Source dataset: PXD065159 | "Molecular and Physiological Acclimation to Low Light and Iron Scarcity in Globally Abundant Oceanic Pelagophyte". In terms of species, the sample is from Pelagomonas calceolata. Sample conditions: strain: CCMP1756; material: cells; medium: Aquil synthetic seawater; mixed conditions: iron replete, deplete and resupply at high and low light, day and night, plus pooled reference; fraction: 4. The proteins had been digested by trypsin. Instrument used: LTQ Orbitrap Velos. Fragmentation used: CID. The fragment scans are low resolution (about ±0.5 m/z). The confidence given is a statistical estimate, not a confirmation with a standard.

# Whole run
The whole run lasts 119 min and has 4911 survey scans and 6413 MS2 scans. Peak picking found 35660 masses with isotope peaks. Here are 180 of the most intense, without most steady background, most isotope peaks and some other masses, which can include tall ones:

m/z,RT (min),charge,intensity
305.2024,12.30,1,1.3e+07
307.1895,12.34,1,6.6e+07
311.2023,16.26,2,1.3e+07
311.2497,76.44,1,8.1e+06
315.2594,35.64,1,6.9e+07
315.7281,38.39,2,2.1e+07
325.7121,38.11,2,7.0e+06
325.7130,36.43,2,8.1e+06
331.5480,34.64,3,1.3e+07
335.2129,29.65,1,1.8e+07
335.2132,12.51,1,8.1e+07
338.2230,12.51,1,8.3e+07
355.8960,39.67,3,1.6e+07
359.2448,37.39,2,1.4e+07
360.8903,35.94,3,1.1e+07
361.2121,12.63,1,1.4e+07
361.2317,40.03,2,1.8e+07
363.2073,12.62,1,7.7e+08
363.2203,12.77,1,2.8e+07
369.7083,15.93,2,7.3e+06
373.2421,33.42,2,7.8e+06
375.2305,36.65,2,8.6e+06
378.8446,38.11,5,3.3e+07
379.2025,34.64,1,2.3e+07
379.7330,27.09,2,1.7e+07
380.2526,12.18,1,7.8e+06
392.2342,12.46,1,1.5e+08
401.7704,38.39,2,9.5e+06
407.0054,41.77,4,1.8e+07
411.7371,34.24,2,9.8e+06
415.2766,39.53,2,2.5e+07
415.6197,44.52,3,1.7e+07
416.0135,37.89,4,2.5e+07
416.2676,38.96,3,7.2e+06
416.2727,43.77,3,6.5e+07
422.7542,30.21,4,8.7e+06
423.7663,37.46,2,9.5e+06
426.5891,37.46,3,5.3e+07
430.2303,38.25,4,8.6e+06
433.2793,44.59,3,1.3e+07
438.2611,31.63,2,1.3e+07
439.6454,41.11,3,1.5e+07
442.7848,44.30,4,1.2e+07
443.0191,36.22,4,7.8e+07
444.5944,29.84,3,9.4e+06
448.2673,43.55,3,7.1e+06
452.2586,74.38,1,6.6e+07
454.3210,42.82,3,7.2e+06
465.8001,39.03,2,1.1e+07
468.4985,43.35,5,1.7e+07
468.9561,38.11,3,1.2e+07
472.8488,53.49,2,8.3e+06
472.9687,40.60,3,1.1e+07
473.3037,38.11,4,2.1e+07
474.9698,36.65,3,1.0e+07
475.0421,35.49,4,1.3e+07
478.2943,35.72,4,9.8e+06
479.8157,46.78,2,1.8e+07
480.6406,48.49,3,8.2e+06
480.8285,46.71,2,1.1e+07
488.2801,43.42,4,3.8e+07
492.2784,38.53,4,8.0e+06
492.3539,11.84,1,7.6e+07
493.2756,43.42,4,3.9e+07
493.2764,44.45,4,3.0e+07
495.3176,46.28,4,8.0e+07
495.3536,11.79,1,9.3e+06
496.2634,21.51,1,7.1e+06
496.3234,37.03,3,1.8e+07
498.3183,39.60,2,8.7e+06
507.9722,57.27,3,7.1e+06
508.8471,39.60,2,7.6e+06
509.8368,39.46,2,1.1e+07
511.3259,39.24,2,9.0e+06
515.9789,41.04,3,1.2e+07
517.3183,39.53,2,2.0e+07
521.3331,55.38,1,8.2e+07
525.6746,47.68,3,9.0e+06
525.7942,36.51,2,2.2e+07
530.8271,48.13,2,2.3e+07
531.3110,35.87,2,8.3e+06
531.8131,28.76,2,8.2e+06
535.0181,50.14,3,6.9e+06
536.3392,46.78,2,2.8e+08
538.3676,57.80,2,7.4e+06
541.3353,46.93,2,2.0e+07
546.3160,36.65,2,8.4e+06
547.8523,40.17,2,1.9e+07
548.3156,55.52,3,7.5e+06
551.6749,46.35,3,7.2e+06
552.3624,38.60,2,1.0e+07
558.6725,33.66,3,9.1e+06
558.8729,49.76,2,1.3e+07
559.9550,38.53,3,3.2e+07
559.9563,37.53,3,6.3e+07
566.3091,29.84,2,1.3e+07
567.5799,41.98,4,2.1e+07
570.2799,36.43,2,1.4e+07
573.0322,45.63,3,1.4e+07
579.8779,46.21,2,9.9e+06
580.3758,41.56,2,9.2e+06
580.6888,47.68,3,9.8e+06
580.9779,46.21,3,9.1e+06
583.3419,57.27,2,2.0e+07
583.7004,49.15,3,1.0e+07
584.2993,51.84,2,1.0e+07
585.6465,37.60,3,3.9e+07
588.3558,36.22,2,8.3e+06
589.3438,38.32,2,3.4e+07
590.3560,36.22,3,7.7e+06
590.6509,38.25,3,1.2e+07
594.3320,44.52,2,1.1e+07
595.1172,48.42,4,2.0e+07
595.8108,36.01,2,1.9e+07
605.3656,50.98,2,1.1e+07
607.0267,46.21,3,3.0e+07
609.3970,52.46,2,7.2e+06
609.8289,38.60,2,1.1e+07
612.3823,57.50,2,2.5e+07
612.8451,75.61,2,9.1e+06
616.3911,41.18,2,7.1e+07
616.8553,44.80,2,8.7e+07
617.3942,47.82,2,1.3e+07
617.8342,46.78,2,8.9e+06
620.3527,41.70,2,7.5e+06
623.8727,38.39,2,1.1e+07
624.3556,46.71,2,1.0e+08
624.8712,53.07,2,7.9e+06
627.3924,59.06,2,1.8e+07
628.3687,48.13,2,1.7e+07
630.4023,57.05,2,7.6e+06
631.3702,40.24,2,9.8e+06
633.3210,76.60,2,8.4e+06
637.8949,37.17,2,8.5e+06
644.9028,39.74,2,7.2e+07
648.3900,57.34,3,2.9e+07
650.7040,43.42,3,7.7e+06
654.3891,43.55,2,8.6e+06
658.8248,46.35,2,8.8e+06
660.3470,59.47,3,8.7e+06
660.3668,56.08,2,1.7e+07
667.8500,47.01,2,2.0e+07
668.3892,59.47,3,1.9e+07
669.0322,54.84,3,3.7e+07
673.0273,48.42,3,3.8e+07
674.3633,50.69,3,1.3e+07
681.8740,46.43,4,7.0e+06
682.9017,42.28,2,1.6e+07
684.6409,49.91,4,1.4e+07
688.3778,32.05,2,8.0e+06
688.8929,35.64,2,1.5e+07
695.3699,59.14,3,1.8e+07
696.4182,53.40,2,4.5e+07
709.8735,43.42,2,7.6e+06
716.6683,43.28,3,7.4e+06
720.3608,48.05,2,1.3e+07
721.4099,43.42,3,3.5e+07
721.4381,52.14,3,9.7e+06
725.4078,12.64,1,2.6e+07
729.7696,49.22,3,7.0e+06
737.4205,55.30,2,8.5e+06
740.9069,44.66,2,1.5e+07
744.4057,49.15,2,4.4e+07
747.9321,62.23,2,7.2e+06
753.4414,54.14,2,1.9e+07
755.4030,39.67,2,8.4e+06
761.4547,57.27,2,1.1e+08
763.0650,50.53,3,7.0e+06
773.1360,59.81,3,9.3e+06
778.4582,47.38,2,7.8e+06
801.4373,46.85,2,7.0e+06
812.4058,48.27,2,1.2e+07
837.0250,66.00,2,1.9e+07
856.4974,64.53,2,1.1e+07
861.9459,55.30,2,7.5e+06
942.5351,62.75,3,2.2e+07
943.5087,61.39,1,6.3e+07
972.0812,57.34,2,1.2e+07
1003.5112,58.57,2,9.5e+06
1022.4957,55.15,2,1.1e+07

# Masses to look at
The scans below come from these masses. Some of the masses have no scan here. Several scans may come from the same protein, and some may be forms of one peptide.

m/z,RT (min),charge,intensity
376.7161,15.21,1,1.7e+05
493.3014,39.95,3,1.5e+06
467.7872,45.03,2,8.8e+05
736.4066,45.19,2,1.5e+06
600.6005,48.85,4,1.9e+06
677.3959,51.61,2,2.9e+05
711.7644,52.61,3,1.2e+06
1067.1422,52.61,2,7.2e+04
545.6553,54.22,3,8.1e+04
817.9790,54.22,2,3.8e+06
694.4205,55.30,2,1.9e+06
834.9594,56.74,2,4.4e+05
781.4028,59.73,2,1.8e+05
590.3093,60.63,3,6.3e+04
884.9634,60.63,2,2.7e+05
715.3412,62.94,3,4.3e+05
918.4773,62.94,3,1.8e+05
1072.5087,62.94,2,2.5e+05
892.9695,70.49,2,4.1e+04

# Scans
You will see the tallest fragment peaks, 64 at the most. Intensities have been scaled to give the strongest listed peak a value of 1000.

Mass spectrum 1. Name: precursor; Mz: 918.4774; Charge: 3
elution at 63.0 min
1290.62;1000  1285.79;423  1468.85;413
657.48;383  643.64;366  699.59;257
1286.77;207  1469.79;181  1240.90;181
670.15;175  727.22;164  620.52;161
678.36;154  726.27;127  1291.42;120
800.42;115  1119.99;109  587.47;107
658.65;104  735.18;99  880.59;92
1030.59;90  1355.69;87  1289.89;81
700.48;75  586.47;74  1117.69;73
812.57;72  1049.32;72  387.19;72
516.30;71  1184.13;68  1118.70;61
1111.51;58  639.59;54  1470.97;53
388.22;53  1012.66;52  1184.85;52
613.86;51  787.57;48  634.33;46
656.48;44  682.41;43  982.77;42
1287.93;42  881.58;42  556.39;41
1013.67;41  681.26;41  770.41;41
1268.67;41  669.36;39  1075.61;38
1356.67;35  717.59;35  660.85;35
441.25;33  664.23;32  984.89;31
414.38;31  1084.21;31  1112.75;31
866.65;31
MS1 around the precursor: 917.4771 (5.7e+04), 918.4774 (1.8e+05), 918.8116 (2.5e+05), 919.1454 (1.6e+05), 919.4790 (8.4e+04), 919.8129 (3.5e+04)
Peptide: (tmt)-LAATAPNNDEELPASQDSLAELVR (99%)
From: Uncharacterized protein (PCAL00307_LOCUS4253, A0A7S3ZNU8)
Interpreted peaks: 387.19 y3; 414.38 b2; 516.30 y4; 586.47 b4; 587.47 y5; 643.64 y12^2; 657.48 b5; 658.65 b5 iso1; 678.36 b11^2; 682.41 y6-18; 735.18 b12^2; 787.57 y7; 1012.66 y9-18; 1030.59 y9; 1049.32 y19^2; 1084.21 b19^2; 1117.69 y10; 1118.70 y10 iso1; 1119.99 b20^2; 1184.13 b21^2; 1240.90 b22^2; 1268.67 y12-17; 1285.79 y12; 1286.77 y12 iso1; 1290.62 b23^2; 1355.69 b11; 1356.67 b11 iso1; 1468.85 b12; 1469.79 b12 iso1

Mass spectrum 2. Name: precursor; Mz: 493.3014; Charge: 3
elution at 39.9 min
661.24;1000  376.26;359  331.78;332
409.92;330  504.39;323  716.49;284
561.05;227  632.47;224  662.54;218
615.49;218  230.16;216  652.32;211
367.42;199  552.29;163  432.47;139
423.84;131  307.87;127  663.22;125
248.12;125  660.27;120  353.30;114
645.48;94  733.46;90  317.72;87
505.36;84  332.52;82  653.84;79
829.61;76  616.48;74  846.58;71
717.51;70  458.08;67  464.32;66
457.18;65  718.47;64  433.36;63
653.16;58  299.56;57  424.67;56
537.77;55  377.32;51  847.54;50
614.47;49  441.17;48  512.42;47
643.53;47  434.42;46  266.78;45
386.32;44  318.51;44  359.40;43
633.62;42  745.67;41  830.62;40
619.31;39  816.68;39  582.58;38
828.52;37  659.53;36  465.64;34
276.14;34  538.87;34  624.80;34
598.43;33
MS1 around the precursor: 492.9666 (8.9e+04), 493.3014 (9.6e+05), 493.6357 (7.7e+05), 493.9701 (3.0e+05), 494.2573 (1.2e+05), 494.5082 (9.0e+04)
Peptide: (tmt)-RFEAIQQK(tmt) (99%)
From: Inorganic diphosphatase (PECAL_1P26600, A0A8J2S9I4)
Interpreted peaks: 331.78 b3^2; 367.42 b4^2; 376.26 y1; 377.32 y1 iso1; 386.32 b1; 423.84 b5^2; 504.39 y2; 552.29 b7^2; 614.47 y3-18; 615.49 y3-17; 616.48 y3-17 iso1; 632.47 y3; 633.62 y3 iso1; 645.48 b3-17; 662.54 b3; 733.46 b4; 745.67 y4; 816.68 y5; 828.52 b5-18; 846.58 b5; 847.54 b5 iso1

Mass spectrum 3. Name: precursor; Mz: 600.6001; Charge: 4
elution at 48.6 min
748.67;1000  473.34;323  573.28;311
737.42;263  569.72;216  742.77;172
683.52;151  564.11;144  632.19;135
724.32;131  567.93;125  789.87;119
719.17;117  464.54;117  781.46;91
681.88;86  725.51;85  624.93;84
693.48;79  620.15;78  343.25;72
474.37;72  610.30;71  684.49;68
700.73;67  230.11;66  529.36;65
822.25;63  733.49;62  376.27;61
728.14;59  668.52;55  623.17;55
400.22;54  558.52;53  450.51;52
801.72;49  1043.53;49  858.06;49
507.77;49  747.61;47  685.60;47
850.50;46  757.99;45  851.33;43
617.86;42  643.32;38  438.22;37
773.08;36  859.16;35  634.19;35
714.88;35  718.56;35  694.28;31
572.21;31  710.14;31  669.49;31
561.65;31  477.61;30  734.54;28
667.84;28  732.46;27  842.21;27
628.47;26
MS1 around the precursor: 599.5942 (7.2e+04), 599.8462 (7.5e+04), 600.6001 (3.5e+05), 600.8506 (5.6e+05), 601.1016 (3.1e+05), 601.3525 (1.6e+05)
Peptide: (tmt)-AVERLESFTPSNRPLPK(tmt) (99%)
From: phosphoserine transaminase (PCAL00307_LOCUS2820, A0A6S8RHA1)
Interpreted peaks: 376.27 y1; 400.22 b2; 464.54 b6^2; 473.34 y2; 474.37 y2 iso1; 529.36 b3; 569.72 y8^2; 573.28 b13^3; 632.19 b9^2; 683.52 y4; 684.49 y4 iso1; 693.48 y10^2; 724.32 b11^2; 737.42 y11^2; 858.06 y13^2

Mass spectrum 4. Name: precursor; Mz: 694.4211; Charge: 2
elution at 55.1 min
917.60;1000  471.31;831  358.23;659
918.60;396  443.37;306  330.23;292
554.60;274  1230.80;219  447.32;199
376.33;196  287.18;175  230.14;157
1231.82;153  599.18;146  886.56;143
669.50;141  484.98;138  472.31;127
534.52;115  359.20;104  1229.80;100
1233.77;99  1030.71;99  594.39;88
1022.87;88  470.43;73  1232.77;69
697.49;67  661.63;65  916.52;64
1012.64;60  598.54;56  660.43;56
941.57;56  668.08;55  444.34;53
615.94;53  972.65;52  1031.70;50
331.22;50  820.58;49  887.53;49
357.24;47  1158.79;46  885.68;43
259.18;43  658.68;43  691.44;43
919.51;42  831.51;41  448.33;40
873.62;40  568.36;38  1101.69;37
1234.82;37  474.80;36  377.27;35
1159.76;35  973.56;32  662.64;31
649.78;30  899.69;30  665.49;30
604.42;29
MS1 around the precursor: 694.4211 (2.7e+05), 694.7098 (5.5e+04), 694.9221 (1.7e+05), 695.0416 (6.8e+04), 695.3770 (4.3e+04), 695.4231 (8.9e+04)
Peptide: (tmt)-GALPEPFAK(tmt) (99%)
From: Homoserine dehydrogenase (PECAL_3P28860, A0A8J2WYN7)
Interpreted peaks: 259.18 a1; 287.18 b1; 330.23 a2; 358.23 b2; 359.20 b2 iso1; 376.33 y1; 377.27 y1 iso1; 443.37 a3; 447.32 y2; 448.33 y2 iso1; 471.31 b3; 472.31 b3 iso1; 568.36 b4; 594.39 y3; 691.44 y4; 697.49 b5; 820.58 y5; 917.60 y6; 918.60 y6 iso1; 941.57 b7; 1030.71 y7; 1031.70 y7 iso1; 1101.69 y8

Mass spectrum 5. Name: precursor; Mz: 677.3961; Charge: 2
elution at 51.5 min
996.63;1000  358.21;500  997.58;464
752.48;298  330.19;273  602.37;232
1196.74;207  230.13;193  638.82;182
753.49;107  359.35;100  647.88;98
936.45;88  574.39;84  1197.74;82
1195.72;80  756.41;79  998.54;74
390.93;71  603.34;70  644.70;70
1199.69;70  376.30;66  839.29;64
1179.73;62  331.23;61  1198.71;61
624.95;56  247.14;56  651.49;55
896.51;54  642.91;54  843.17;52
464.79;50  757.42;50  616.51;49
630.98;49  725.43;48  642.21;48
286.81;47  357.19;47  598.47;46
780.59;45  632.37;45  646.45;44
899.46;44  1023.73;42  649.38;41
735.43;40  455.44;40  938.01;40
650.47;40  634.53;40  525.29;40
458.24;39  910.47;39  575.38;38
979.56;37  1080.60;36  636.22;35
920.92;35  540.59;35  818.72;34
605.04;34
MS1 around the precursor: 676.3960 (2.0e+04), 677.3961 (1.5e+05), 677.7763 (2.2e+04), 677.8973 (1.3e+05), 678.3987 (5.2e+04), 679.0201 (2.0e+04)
Peptide: (tmt)-QPFPGPGLGVR (99%)
From: GMP synthase (glutamine-hydrolyzing) (PECAL_2P03270, A0A8J2S838)
Interpreted peaks: 330.19 a1; 331.23 y3; 358.21 b1; 359.35 b1 iso1; 455.44 b2; 574.39 a3; 598.47 y6; 602.37 b3; 603.34 b3 iso1; 735.43 y8-17; 752.48 y8; 753.49 y8 iso1; 756.41 b5; 757.42 b5 iso1; 899.46 y9; 910.47 b7; 979.56 y10-17; 996.63 y10; 997.58 y10 iso1; 1023.73 b8; 1080.60 b9; 1179.73 b10

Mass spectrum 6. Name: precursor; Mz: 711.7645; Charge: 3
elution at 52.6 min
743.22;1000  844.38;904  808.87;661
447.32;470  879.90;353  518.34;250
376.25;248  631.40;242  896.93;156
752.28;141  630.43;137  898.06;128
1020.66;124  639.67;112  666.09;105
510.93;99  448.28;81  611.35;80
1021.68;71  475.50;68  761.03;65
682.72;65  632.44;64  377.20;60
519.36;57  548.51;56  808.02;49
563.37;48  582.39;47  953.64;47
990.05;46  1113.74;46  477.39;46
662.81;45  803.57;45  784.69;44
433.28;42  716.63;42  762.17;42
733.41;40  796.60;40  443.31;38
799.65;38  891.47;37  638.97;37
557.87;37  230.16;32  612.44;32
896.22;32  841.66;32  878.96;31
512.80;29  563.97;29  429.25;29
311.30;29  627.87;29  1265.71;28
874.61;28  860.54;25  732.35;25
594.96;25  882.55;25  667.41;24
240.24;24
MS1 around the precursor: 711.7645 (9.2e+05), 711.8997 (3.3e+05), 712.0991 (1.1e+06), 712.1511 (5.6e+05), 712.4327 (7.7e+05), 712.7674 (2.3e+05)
Peptide: (tmt)-AAAPAVPAAAPAAATAIAAK(tmt) (99%)
From: WW domain-containing protein (PCAL00307_LOCUS8052, A0A7S4E5Y6)
Interpreted peaks: 376.25 y1; 377.20 y1 iso1; 429.25 y2-18; 443.31 b3; 447.32 y2; 448.28 y2 iso1; 510.93 b10^2; 518.34 y3; 519.36 y3 iso1; 594.96 b12^2; 611.35 b5; 612.44 b5 iso1; 630.43 b13^2; 631.40 y4; 632.44 y4 iso1; 666.09 b14^2; 743.22 b16-18^2; 752.28 b16^2; 803.57 y6; 808.87 b17^2; 844.38 b18^2; 860.54 b8-18; 874.61 y7; 879.90 b19^2; 1020.66 b10; 1021.68 b10 iso1; 1113.74 y10

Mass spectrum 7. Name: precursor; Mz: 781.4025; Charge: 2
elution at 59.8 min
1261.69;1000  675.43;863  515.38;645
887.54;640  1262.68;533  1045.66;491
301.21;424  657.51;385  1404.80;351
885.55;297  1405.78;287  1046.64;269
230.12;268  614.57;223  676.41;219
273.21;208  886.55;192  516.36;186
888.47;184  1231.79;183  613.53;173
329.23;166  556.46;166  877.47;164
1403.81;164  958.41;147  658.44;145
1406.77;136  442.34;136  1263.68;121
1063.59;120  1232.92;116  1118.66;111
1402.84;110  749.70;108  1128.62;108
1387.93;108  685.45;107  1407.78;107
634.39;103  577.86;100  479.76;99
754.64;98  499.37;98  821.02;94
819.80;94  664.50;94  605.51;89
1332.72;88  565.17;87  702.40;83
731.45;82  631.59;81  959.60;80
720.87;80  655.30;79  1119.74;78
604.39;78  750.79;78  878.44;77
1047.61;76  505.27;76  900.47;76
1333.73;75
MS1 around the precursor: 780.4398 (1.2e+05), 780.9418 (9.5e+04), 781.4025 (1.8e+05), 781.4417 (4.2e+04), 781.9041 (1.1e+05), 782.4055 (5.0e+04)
Peptide: (tmt)-APTWSDAVAAMGR (99%)
From: Uncharacterized protein (PCAL00307_LOCUS4253, A0A7S3ZNU8)
Interpreted peaks: 273.21 a1; 301.21 b1; 499.37 b3; 505.27 y5; 604.39 y6; 631.59 y12^2; 657.51 a4; 675.43 y7; 676.41 y7 iso1; 685.45 b4; 877.47 y9; 878.44 y9 iso1; 887.54 b6; 888.47 b6 iso1; 958.41 b7; 959.60 b7 iso1; 1063.59 y10; 1128.62 b9; 1261.69 y12; 1262.68 y12 iso1

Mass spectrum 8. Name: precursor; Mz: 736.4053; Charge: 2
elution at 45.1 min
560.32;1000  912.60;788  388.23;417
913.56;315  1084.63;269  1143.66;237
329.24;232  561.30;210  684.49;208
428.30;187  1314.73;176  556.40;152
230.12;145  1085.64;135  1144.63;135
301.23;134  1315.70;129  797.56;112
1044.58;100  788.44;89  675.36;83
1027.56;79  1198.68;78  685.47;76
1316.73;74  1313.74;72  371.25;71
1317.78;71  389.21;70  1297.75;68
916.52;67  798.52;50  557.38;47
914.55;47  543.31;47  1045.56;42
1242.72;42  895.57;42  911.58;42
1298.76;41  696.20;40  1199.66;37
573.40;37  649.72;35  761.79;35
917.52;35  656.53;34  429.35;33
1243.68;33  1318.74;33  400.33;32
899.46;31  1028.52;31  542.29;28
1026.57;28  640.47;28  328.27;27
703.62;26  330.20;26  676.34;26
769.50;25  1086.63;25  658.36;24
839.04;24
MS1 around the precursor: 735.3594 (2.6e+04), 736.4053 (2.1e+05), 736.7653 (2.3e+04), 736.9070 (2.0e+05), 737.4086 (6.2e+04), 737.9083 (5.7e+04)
Peptide: (tmt)-VVQQLDGDNVR (99%)
From: Inorganic diphosphatase (PECAL_1P26600, A0A8J2S9I4)
Interpreted peaks: 301.23 a1; 329.24 b1; 371.25 y3-17; 388.23 y3; 389.21 y3 iso1; 400.33 a2; 428.30 b2; 429.35 b2 iso1; 542.29 y5-18; 543.31 y5-17; 556.40 b3; 557.38 b3 iso1; 560.32 y5; 561.30 y5 iso1; 656.53 a4; 658.36 y6-17; 675.36 y6; 676.34 y6 iso1; 684.49 b4; 685.47 b4 iso1; 788.44 y7; 797.56 b5; 798.52 b5 iso1; 895.57 b6-17; 899.46 y8-17; 912.60 b6; 913.56 b6 iso1; 916.52 y8; 917.52 y8 iso1; 1026.57 y9-18; 1027.56 y9-17; 1028.52 y9-17 iso1; 1044.58 y9; 1045.56 y9 iso1; 1084.63 b8; 1085.64 b8 iso1; 1143.66 y10; 1144.63 y10 iso1; 1198.68 b9; 1199.66 b9 iso1; 1297.75 b10; 1298.76 b10 iso1

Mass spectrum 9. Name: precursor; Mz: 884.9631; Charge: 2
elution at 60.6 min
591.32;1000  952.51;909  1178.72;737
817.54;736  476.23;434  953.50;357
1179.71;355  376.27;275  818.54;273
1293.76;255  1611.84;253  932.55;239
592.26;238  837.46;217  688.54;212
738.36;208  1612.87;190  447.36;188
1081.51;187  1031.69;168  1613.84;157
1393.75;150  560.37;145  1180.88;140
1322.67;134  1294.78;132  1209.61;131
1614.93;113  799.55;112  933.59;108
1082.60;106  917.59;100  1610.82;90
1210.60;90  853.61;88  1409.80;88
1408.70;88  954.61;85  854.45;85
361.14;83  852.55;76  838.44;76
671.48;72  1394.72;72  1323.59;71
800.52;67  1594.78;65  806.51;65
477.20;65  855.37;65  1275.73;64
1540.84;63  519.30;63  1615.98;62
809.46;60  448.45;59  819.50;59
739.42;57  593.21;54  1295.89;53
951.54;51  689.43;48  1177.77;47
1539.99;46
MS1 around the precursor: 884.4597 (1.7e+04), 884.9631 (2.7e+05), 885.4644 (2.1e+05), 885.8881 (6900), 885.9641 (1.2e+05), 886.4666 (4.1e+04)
Peptide: (tmt)-MDDFVDEQLAK(tmt) (99%)
From: GMP synthase (glutamine-hydrolyzing) (PECAL_2P03270, A0A8J2S838)
Interpreted peaks: 361.14 b1; 376.27 y1; 447.36 y2; 448.45 y2 iso1; 476.23 b2; 477.20 b2 iso1; 560.37 y3; 591.32 b3; 592.26 b3 iso1; 671.48 y4-17; 688.54 y4; 689.43 y4 iso1; 738.36 b4; 739.42 b4 iso1; 799.55 y5-18; 809.46 a5; 817.54 y5; 818.54 y5 iso1; 837.46 b5; 838.44 b5 iso1; 932.55 y6; 933.59 y6 iso1; 952.51 b6; 953.50 b6 iso1; 1031.69 y7; 1081.51 b7; 1082.60 b7 iso1; 1178.72 y8; 1179.71 y8 iso1; 1209.61 b8; 1210.60 b8 iso1; 1275.73 y9-18; 1293.76 y9; 1294.78 y9 iso1; 1322.67 b9; 1323.59 b9 iso1; 1393.75 b10; 1394.72 b10 iso1; 1408.70 y10; 1409.80 y10 iso1

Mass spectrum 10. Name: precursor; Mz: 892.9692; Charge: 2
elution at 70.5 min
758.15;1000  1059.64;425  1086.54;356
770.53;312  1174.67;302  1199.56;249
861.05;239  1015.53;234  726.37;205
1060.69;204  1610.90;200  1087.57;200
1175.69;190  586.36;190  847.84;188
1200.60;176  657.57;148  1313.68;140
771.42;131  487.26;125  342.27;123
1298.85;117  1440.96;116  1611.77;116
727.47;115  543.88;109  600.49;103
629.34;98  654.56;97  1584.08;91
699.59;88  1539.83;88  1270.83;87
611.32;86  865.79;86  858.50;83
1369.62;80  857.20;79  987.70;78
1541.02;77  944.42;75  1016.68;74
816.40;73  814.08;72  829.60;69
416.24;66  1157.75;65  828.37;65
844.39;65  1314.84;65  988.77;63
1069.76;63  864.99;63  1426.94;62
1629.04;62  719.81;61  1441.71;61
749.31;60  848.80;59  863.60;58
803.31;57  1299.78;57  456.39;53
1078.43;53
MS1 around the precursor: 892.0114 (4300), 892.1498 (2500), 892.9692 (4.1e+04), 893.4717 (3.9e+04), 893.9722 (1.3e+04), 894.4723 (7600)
Peptide: (ac)-VEAIRDC(cam)EALVAAVAR (99%)
From: HTH TFE/IIEalpha-type domain-containing protein (PECAL_6P12460, A0A8J2T218)
Interpreted peaks: 342.27 b3; 416.24 y4; 487.26 y5; 543.88 b9^2; 586.36 y6; 600.49 b10^2; 611.32 b5; 699.59 y7; 726.37 b6; 727.47 b6 iso1; 758.15 y14^2; 770.53 y8; 771.42 y8 iso1; 858.50 a7; 1015.53 b8; 1016.68 b8 iso1; 1059.64 y10; 1060.69 y10 iso1; 1086.54 b9; 1087.57 b9 iso1; 1157.75 y11-17; 1174.67 y11; 1175.69 y11 iso1; 1199.56 b10; 1200.60 b10 iso1; 1298.85 b11; 1299.78 b11 iso1; 1313.68 y12-17; 1314.84 y12-17 iso1; 1369.62 b12; 1426.94 y13-17; 1539.83 b14; 1541.02 b14 iso1; 1610.90 b15; 1611.77 b15 iso1

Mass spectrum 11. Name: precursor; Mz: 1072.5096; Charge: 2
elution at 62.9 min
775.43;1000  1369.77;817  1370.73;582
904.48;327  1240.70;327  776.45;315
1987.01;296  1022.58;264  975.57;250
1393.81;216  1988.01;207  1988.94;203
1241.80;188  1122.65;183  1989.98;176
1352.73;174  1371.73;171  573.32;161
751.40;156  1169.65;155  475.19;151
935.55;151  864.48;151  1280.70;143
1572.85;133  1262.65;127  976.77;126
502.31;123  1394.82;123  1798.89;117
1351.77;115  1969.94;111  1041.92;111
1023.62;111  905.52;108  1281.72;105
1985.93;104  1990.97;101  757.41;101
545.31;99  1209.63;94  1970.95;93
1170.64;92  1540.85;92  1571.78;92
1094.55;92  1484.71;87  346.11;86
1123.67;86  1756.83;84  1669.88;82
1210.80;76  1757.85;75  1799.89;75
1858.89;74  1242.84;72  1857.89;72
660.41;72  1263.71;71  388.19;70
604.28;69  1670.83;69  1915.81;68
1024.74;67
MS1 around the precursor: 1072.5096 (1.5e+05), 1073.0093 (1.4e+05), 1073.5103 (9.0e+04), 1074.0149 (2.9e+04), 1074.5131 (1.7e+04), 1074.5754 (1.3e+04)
Peptide: (tmt)-GTGGASDEAFSALFEENGR (99%)
From: Inorganic diphosphatase (PECAL_1P26600, A0A8J2S9I4)
Interpreted peaks: 388.19 b2; 475.19 y4; 502.31 b4; 545.31 a5; 573.32 b5; 604.28 y5; 660.41 b6; 751.40 y6; 757.41 b7-18; 775.43 b7; 776.45 b7 iso1; 864.48 y7; 904.48 b8; 905.52 b8 iso1; 935.55 y8; 975.57 b9; 976.77 b9 iso1; 1022.58 y9; 1023.62 y9 iso1; 1122.65 b10; 1123.67 b10 iso1; 1169.65 y10; 1170.64 y10 iso1; 1209.63 b11; 1210.80 b11 iso1; 1240.70 y11; 1241.80 y11 iso1; 1262.65 b12-18; 1263.71 b12-18 iso1; 1280.70 b12; 1281.72 b12 iso1; 1351.77 y12-18; 1352.73 y12-17; 1369.77 y12; 1370.73 y12 iso1; 1393.81 b13; 1394.82 b13 iso1; 1484.71 y13; 1540.85 b14; 1571.78 y14; 1669.88 b15; 1670.83 b15 iso1; 1756.83 y17; 1757.85 y17 iso1; 1798.89 b16; 1799.89 b16 iso1; 1857.89 y18; 1858.89 y18 iso1; 1969.94 b18; 1970.95 b18 iso1

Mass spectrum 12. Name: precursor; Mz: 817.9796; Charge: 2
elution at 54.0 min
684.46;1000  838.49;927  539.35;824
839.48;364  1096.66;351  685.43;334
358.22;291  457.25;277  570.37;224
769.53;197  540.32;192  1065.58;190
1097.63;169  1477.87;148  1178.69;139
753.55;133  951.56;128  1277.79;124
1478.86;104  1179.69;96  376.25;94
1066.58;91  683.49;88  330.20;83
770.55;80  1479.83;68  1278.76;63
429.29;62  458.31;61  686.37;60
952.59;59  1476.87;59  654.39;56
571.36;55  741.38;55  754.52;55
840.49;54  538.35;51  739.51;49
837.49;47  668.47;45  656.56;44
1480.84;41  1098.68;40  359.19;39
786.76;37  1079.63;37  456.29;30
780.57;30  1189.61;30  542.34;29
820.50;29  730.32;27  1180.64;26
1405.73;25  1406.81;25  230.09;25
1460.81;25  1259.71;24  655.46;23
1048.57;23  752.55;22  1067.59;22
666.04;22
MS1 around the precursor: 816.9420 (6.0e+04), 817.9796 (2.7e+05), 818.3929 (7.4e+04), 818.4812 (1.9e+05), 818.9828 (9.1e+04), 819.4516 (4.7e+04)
Peptide: (tmt)-QVLNIPSDYK(tmt) (99%)
From: phosphoserine transaminase (PCAL00307_LOCUS2820, A0A6S8RHA1)
Interpreted peaks: 330.20 a1; 358.22 b1; 376.25 y1; 429.29 a2; 457.25 b2; 458.31 b2 iso1; 539.35 y2; 540.32 y2 iso1; 542.34 a3; 570.37 b3; 571.36 b3 iso1; 654.39 y3; 655.46 y3 iso1; 656.56 a4; 684.46 b4; 685.43 b4 iso1; 741.38 y4; 769.53 a5; 780.57 b5-17; 820.50 y5-18; 838.49 y5; 839.48 y5 iso1; 951.56 y6; 952.59 y6 iso1; 1048.57 y7-17; 1065.58 y7; 1066.58 y7 iso1; 1079.63 b8-17; 1096.66 b8; 1097.63 b8 iso1; 1178.69 y8; 1179.69 y8 iso1; 1277.79 y9; 1278.76 y9 iso1

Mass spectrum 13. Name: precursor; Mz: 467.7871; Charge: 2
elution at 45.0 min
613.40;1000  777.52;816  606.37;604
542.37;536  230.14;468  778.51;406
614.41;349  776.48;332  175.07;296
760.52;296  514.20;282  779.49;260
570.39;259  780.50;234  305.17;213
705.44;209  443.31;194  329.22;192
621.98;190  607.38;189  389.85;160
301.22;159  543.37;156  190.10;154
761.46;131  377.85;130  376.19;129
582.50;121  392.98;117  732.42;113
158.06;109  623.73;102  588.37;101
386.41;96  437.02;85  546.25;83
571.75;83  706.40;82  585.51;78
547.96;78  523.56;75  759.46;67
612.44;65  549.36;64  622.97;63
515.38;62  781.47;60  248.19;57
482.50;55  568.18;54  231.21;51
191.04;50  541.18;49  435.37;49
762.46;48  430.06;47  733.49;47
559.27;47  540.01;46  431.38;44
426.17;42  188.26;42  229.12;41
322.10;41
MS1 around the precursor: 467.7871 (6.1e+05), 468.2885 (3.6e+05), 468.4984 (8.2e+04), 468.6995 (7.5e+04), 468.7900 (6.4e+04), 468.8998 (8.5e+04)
Peptide: (tmt)-VGGVAFR (98%)
From: Homoserine dehydrogenase (PECAL_3P28860, A0A8J2WYN7)
Interpreted peaks: 175.07 y1; 301.22 a1; 305.17 y2-17; 322.10 y2; 329.22 b1; 376.19 y3-17; 386.41 b2; 443.31 b3; 542.37 b4; 543.37 b4 iso1; 549.36 y5; 606.37 y6; 607.38 y6 iso1; 613.40 b5; 614.41 b5 iso1; 760.52 b6; 761.46 b6 iso1

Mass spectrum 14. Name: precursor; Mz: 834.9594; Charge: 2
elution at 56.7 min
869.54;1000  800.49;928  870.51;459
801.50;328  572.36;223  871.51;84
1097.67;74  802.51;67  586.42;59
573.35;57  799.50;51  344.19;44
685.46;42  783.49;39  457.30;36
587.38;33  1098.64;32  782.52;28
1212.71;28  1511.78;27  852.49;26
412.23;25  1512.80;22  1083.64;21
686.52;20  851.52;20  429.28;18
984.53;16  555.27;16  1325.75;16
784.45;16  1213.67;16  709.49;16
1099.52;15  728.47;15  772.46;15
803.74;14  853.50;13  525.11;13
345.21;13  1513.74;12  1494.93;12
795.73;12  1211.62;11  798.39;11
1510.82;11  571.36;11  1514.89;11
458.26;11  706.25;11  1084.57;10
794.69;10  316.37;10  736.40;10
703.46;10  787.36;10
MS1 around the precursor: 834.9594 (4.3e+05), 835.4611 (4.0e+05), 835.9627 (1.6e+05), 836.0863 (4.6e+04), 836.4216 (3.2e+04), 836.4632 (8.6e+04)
Peptide: (tmt)-NLDLDPGEQLVAR (99%)
From: Kinesin-like protein (PCAL00307_LOCUS3895, A0A7S3ZNH0)
Interpreted peaks: 344.19 b1; 457.30 b2; 572.36 b3; 573.35 b3 iso1; 586.42 y5; 685.46 b4; 686.52 b4 iso1; 782.52 b5-18; 783.49 b5-17; 784.45 b5-17 iso1; 800.49 b5; 801.50 b5 iso1; 852.49 y8-17; 853.50 y8-17 iso1; 869.54 y8; 870.51 y8 iso1; 1083.64 b8; 1084.57 b8 iso1; 1097.67 y10; 1098.64 y10 iso1; 1211.62 b9; 1212.71 y11; 1213.67 y11 iso1

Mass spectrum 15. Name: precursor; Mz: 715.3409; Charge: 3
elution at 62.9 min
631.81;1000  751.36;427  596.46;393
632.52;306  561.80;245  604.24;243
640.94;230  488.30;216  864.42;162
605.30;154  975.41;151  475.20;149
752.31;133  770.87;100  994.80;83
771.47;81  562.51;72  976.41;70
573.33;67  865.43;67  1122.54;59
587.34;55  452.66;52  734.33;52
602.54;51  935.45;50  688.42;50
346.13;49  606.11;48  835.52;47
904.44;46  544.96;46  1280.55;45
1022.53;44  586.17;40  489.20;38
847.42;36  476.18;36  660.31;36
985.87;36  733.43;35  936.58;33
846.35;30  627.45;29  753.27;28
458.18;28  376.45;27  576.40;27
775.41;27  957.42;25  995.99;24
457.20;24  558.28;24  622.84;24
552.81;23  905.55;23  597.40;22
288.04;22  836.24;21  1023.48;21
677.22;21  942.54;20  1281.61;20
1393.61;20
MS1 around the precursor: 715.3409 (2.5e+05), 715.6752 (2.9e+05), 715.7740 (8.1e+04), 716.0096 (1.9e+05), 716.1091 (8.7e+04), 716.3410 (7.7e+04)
The same neutral mass as scan 11, in a different charge state and at about the same time. Recurring here: that scan's b12, b13, y4, y5, y6, y7, y8 and y9.
Peptide: (tmt)-GTGGASDEAFSALFEENGR (99%)
From: Inorganic diphosphatase (PECAL_1P26600, A0A8J2S9I4)
Interpreted peaks: 346.13 y3; 457.20 y4-18; 458.18 y4-17; 475.20 y4; 476.18 y4 iso1; 488.30 b9^2; 552.81 b10-18^2; 561.80 b10^2; 573.33 b5; 586.17 y5-18; 587.34 y5-17; 596.46 b11-18^2; 604.24 y5; 631.81 b12-18^2; 640.94 b12^2; 660.31 b6; 688.42 b13-18^2; 751.36 y6; 752.31 y6 iso1; 770.87 b14^2; 775.41 b7; 835.52 b15^2; 846.35 y7-18; 847.42 y7-17; 864.42 y7; 865.43 y7 iso1; 904.44 b8; 905.55 b8 iso1; 935.45 y8; 936.58 y8 iso1; 975.41 b9; 1022.53 y9; 1023.48 y9 iso1; 1122.54 b10; 1280.55 b12; 1281.61 b12 iso1; 1393.61 b13

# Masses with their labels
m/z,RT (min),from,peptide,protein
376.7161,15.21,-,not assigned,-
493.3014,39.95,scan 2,(tmt)-RFEAIQQK(tmt),Inorganic diphosphatase (A0A8J2S9I4)
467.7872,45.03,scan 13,(tmt)-VGGVAFR,Homoserine dehydrogenase (A0A8J2WYN7)
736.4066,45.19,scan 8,(tmt)-VVQQLDGDNVR,Inorganic diphosphatase (A0A8J2S9I4)
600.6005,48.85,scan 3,(tmt)-AVERLESFTPSNRPLPK(tmt),phosphoserine transaminase (A0A6S8RHA1)
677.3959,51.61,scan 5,(tmt)-QPFPGPGLGVR,GMP synthase (glutamine-hydrolyzing) (A0A8J2S838)
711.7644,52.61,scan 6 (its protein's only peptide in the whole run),(tmt)-AAAPAVPAAAPAAATAIAAK(tmt),WW domain-containing protein (A0A7S4E5Y6) (rests on one peptide)
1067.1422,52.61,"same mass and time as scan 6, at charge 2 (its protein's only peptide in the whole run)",(tmt)-AAAPAVPAAAPAAATAIAAK(tmt),WW domain-containing protein (A0A7S4E5Y6) (rests on one peptide)
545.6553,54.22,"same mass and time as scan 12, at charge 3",(tmt)-QVLNIPSDYK(tmt),phosphoserine transaminase (A0A6S8RHA1)
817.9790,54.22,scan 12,(tmt)-QVLNIPSDYK(tmt),phosphoserine transaminase (A0A6S8RHA1)
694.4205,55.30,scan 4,(tmt)-GALPEPFAK(tmt),Homoserine dehydrogenase (A0A8J2WYN7)
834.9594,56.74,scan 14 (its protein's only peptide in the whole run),(tmt)-NLDLDPGEQLVAR,Kinesin-like protein (A0A7S3ZNH0) (rests on one peptide)
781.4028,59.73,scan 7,(tmt)-APTWSDAVAAMGR,Uncharacterized protein (A0A7S3ZNU8)
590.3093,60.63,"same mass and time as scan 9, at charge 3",(tmt)-MDDFVDEQLAK(tmt),GMP synthase (glutamine-hydrolyzing) (A0A8J2S838)
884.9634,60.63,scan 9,(tmt)-MDDFVDEQLAK(tmt),GMP synthase (glutamine-hydrolyzing) (A0A8J2S838)
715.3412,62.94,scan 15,(tmt)-GTGGASDEAFSALFEENGR,Inorganic diphosphatase (A0A8J2S9I4)
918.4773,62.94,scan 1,(tmt)-LAATAPNNDEELPASQDSLAELVR,Uncharacterized protein (A0A7S3ZNU8)
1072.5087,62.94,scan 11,(tmt)-GTGGASDEAFSALFEENGR,Inorganic diphosphatase (A0A8J2S9I4)
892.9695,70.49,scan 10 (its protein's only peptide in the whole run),(ac)-VEAIRDC(cam)EALVAAVAR,HTH TFE/IIEalpha-type domain-containing protein (A0A8J2T218) (rests on one peptide)

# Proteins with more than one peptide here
- Scans 1 and 7: 2 peptides of Uncharacterized protein (PCAL00307_LOCUS4253, A0A7S3ZNU8). These scans cover residues 287-323 of its 353 residues.
- Scans 2, 8, 11 and 15: 3 peptides of Inorganic diphosphatase (PECAL_1P26600, A0A8J2S9I4). These scans cover residues 121-139, 194-201 and 233-243 of its 1092 residues.
- Scans 3 and 12: 2 peptides of phosphoserine transaminase (PCAL00307_LOCUS2820, A0A6S8RHA1). These scans cover residues 80-89 and 232-248 of its 396 residues.
- Scans 4 and 13: 2 peptides of Homoserine dehydrogenase (PECAL_3P28860, A0A8J2WYN7). These scans cover residues 390-398 and 400-406 of its 490 residues.
- Scans 5 and 9: 2 peptides of GMP synthase (glutamine-hydrolyzing) (PECAL_2P03270, A0A8J2S838). These scans cover residues 219-229 and 416-426 of its 634 residues.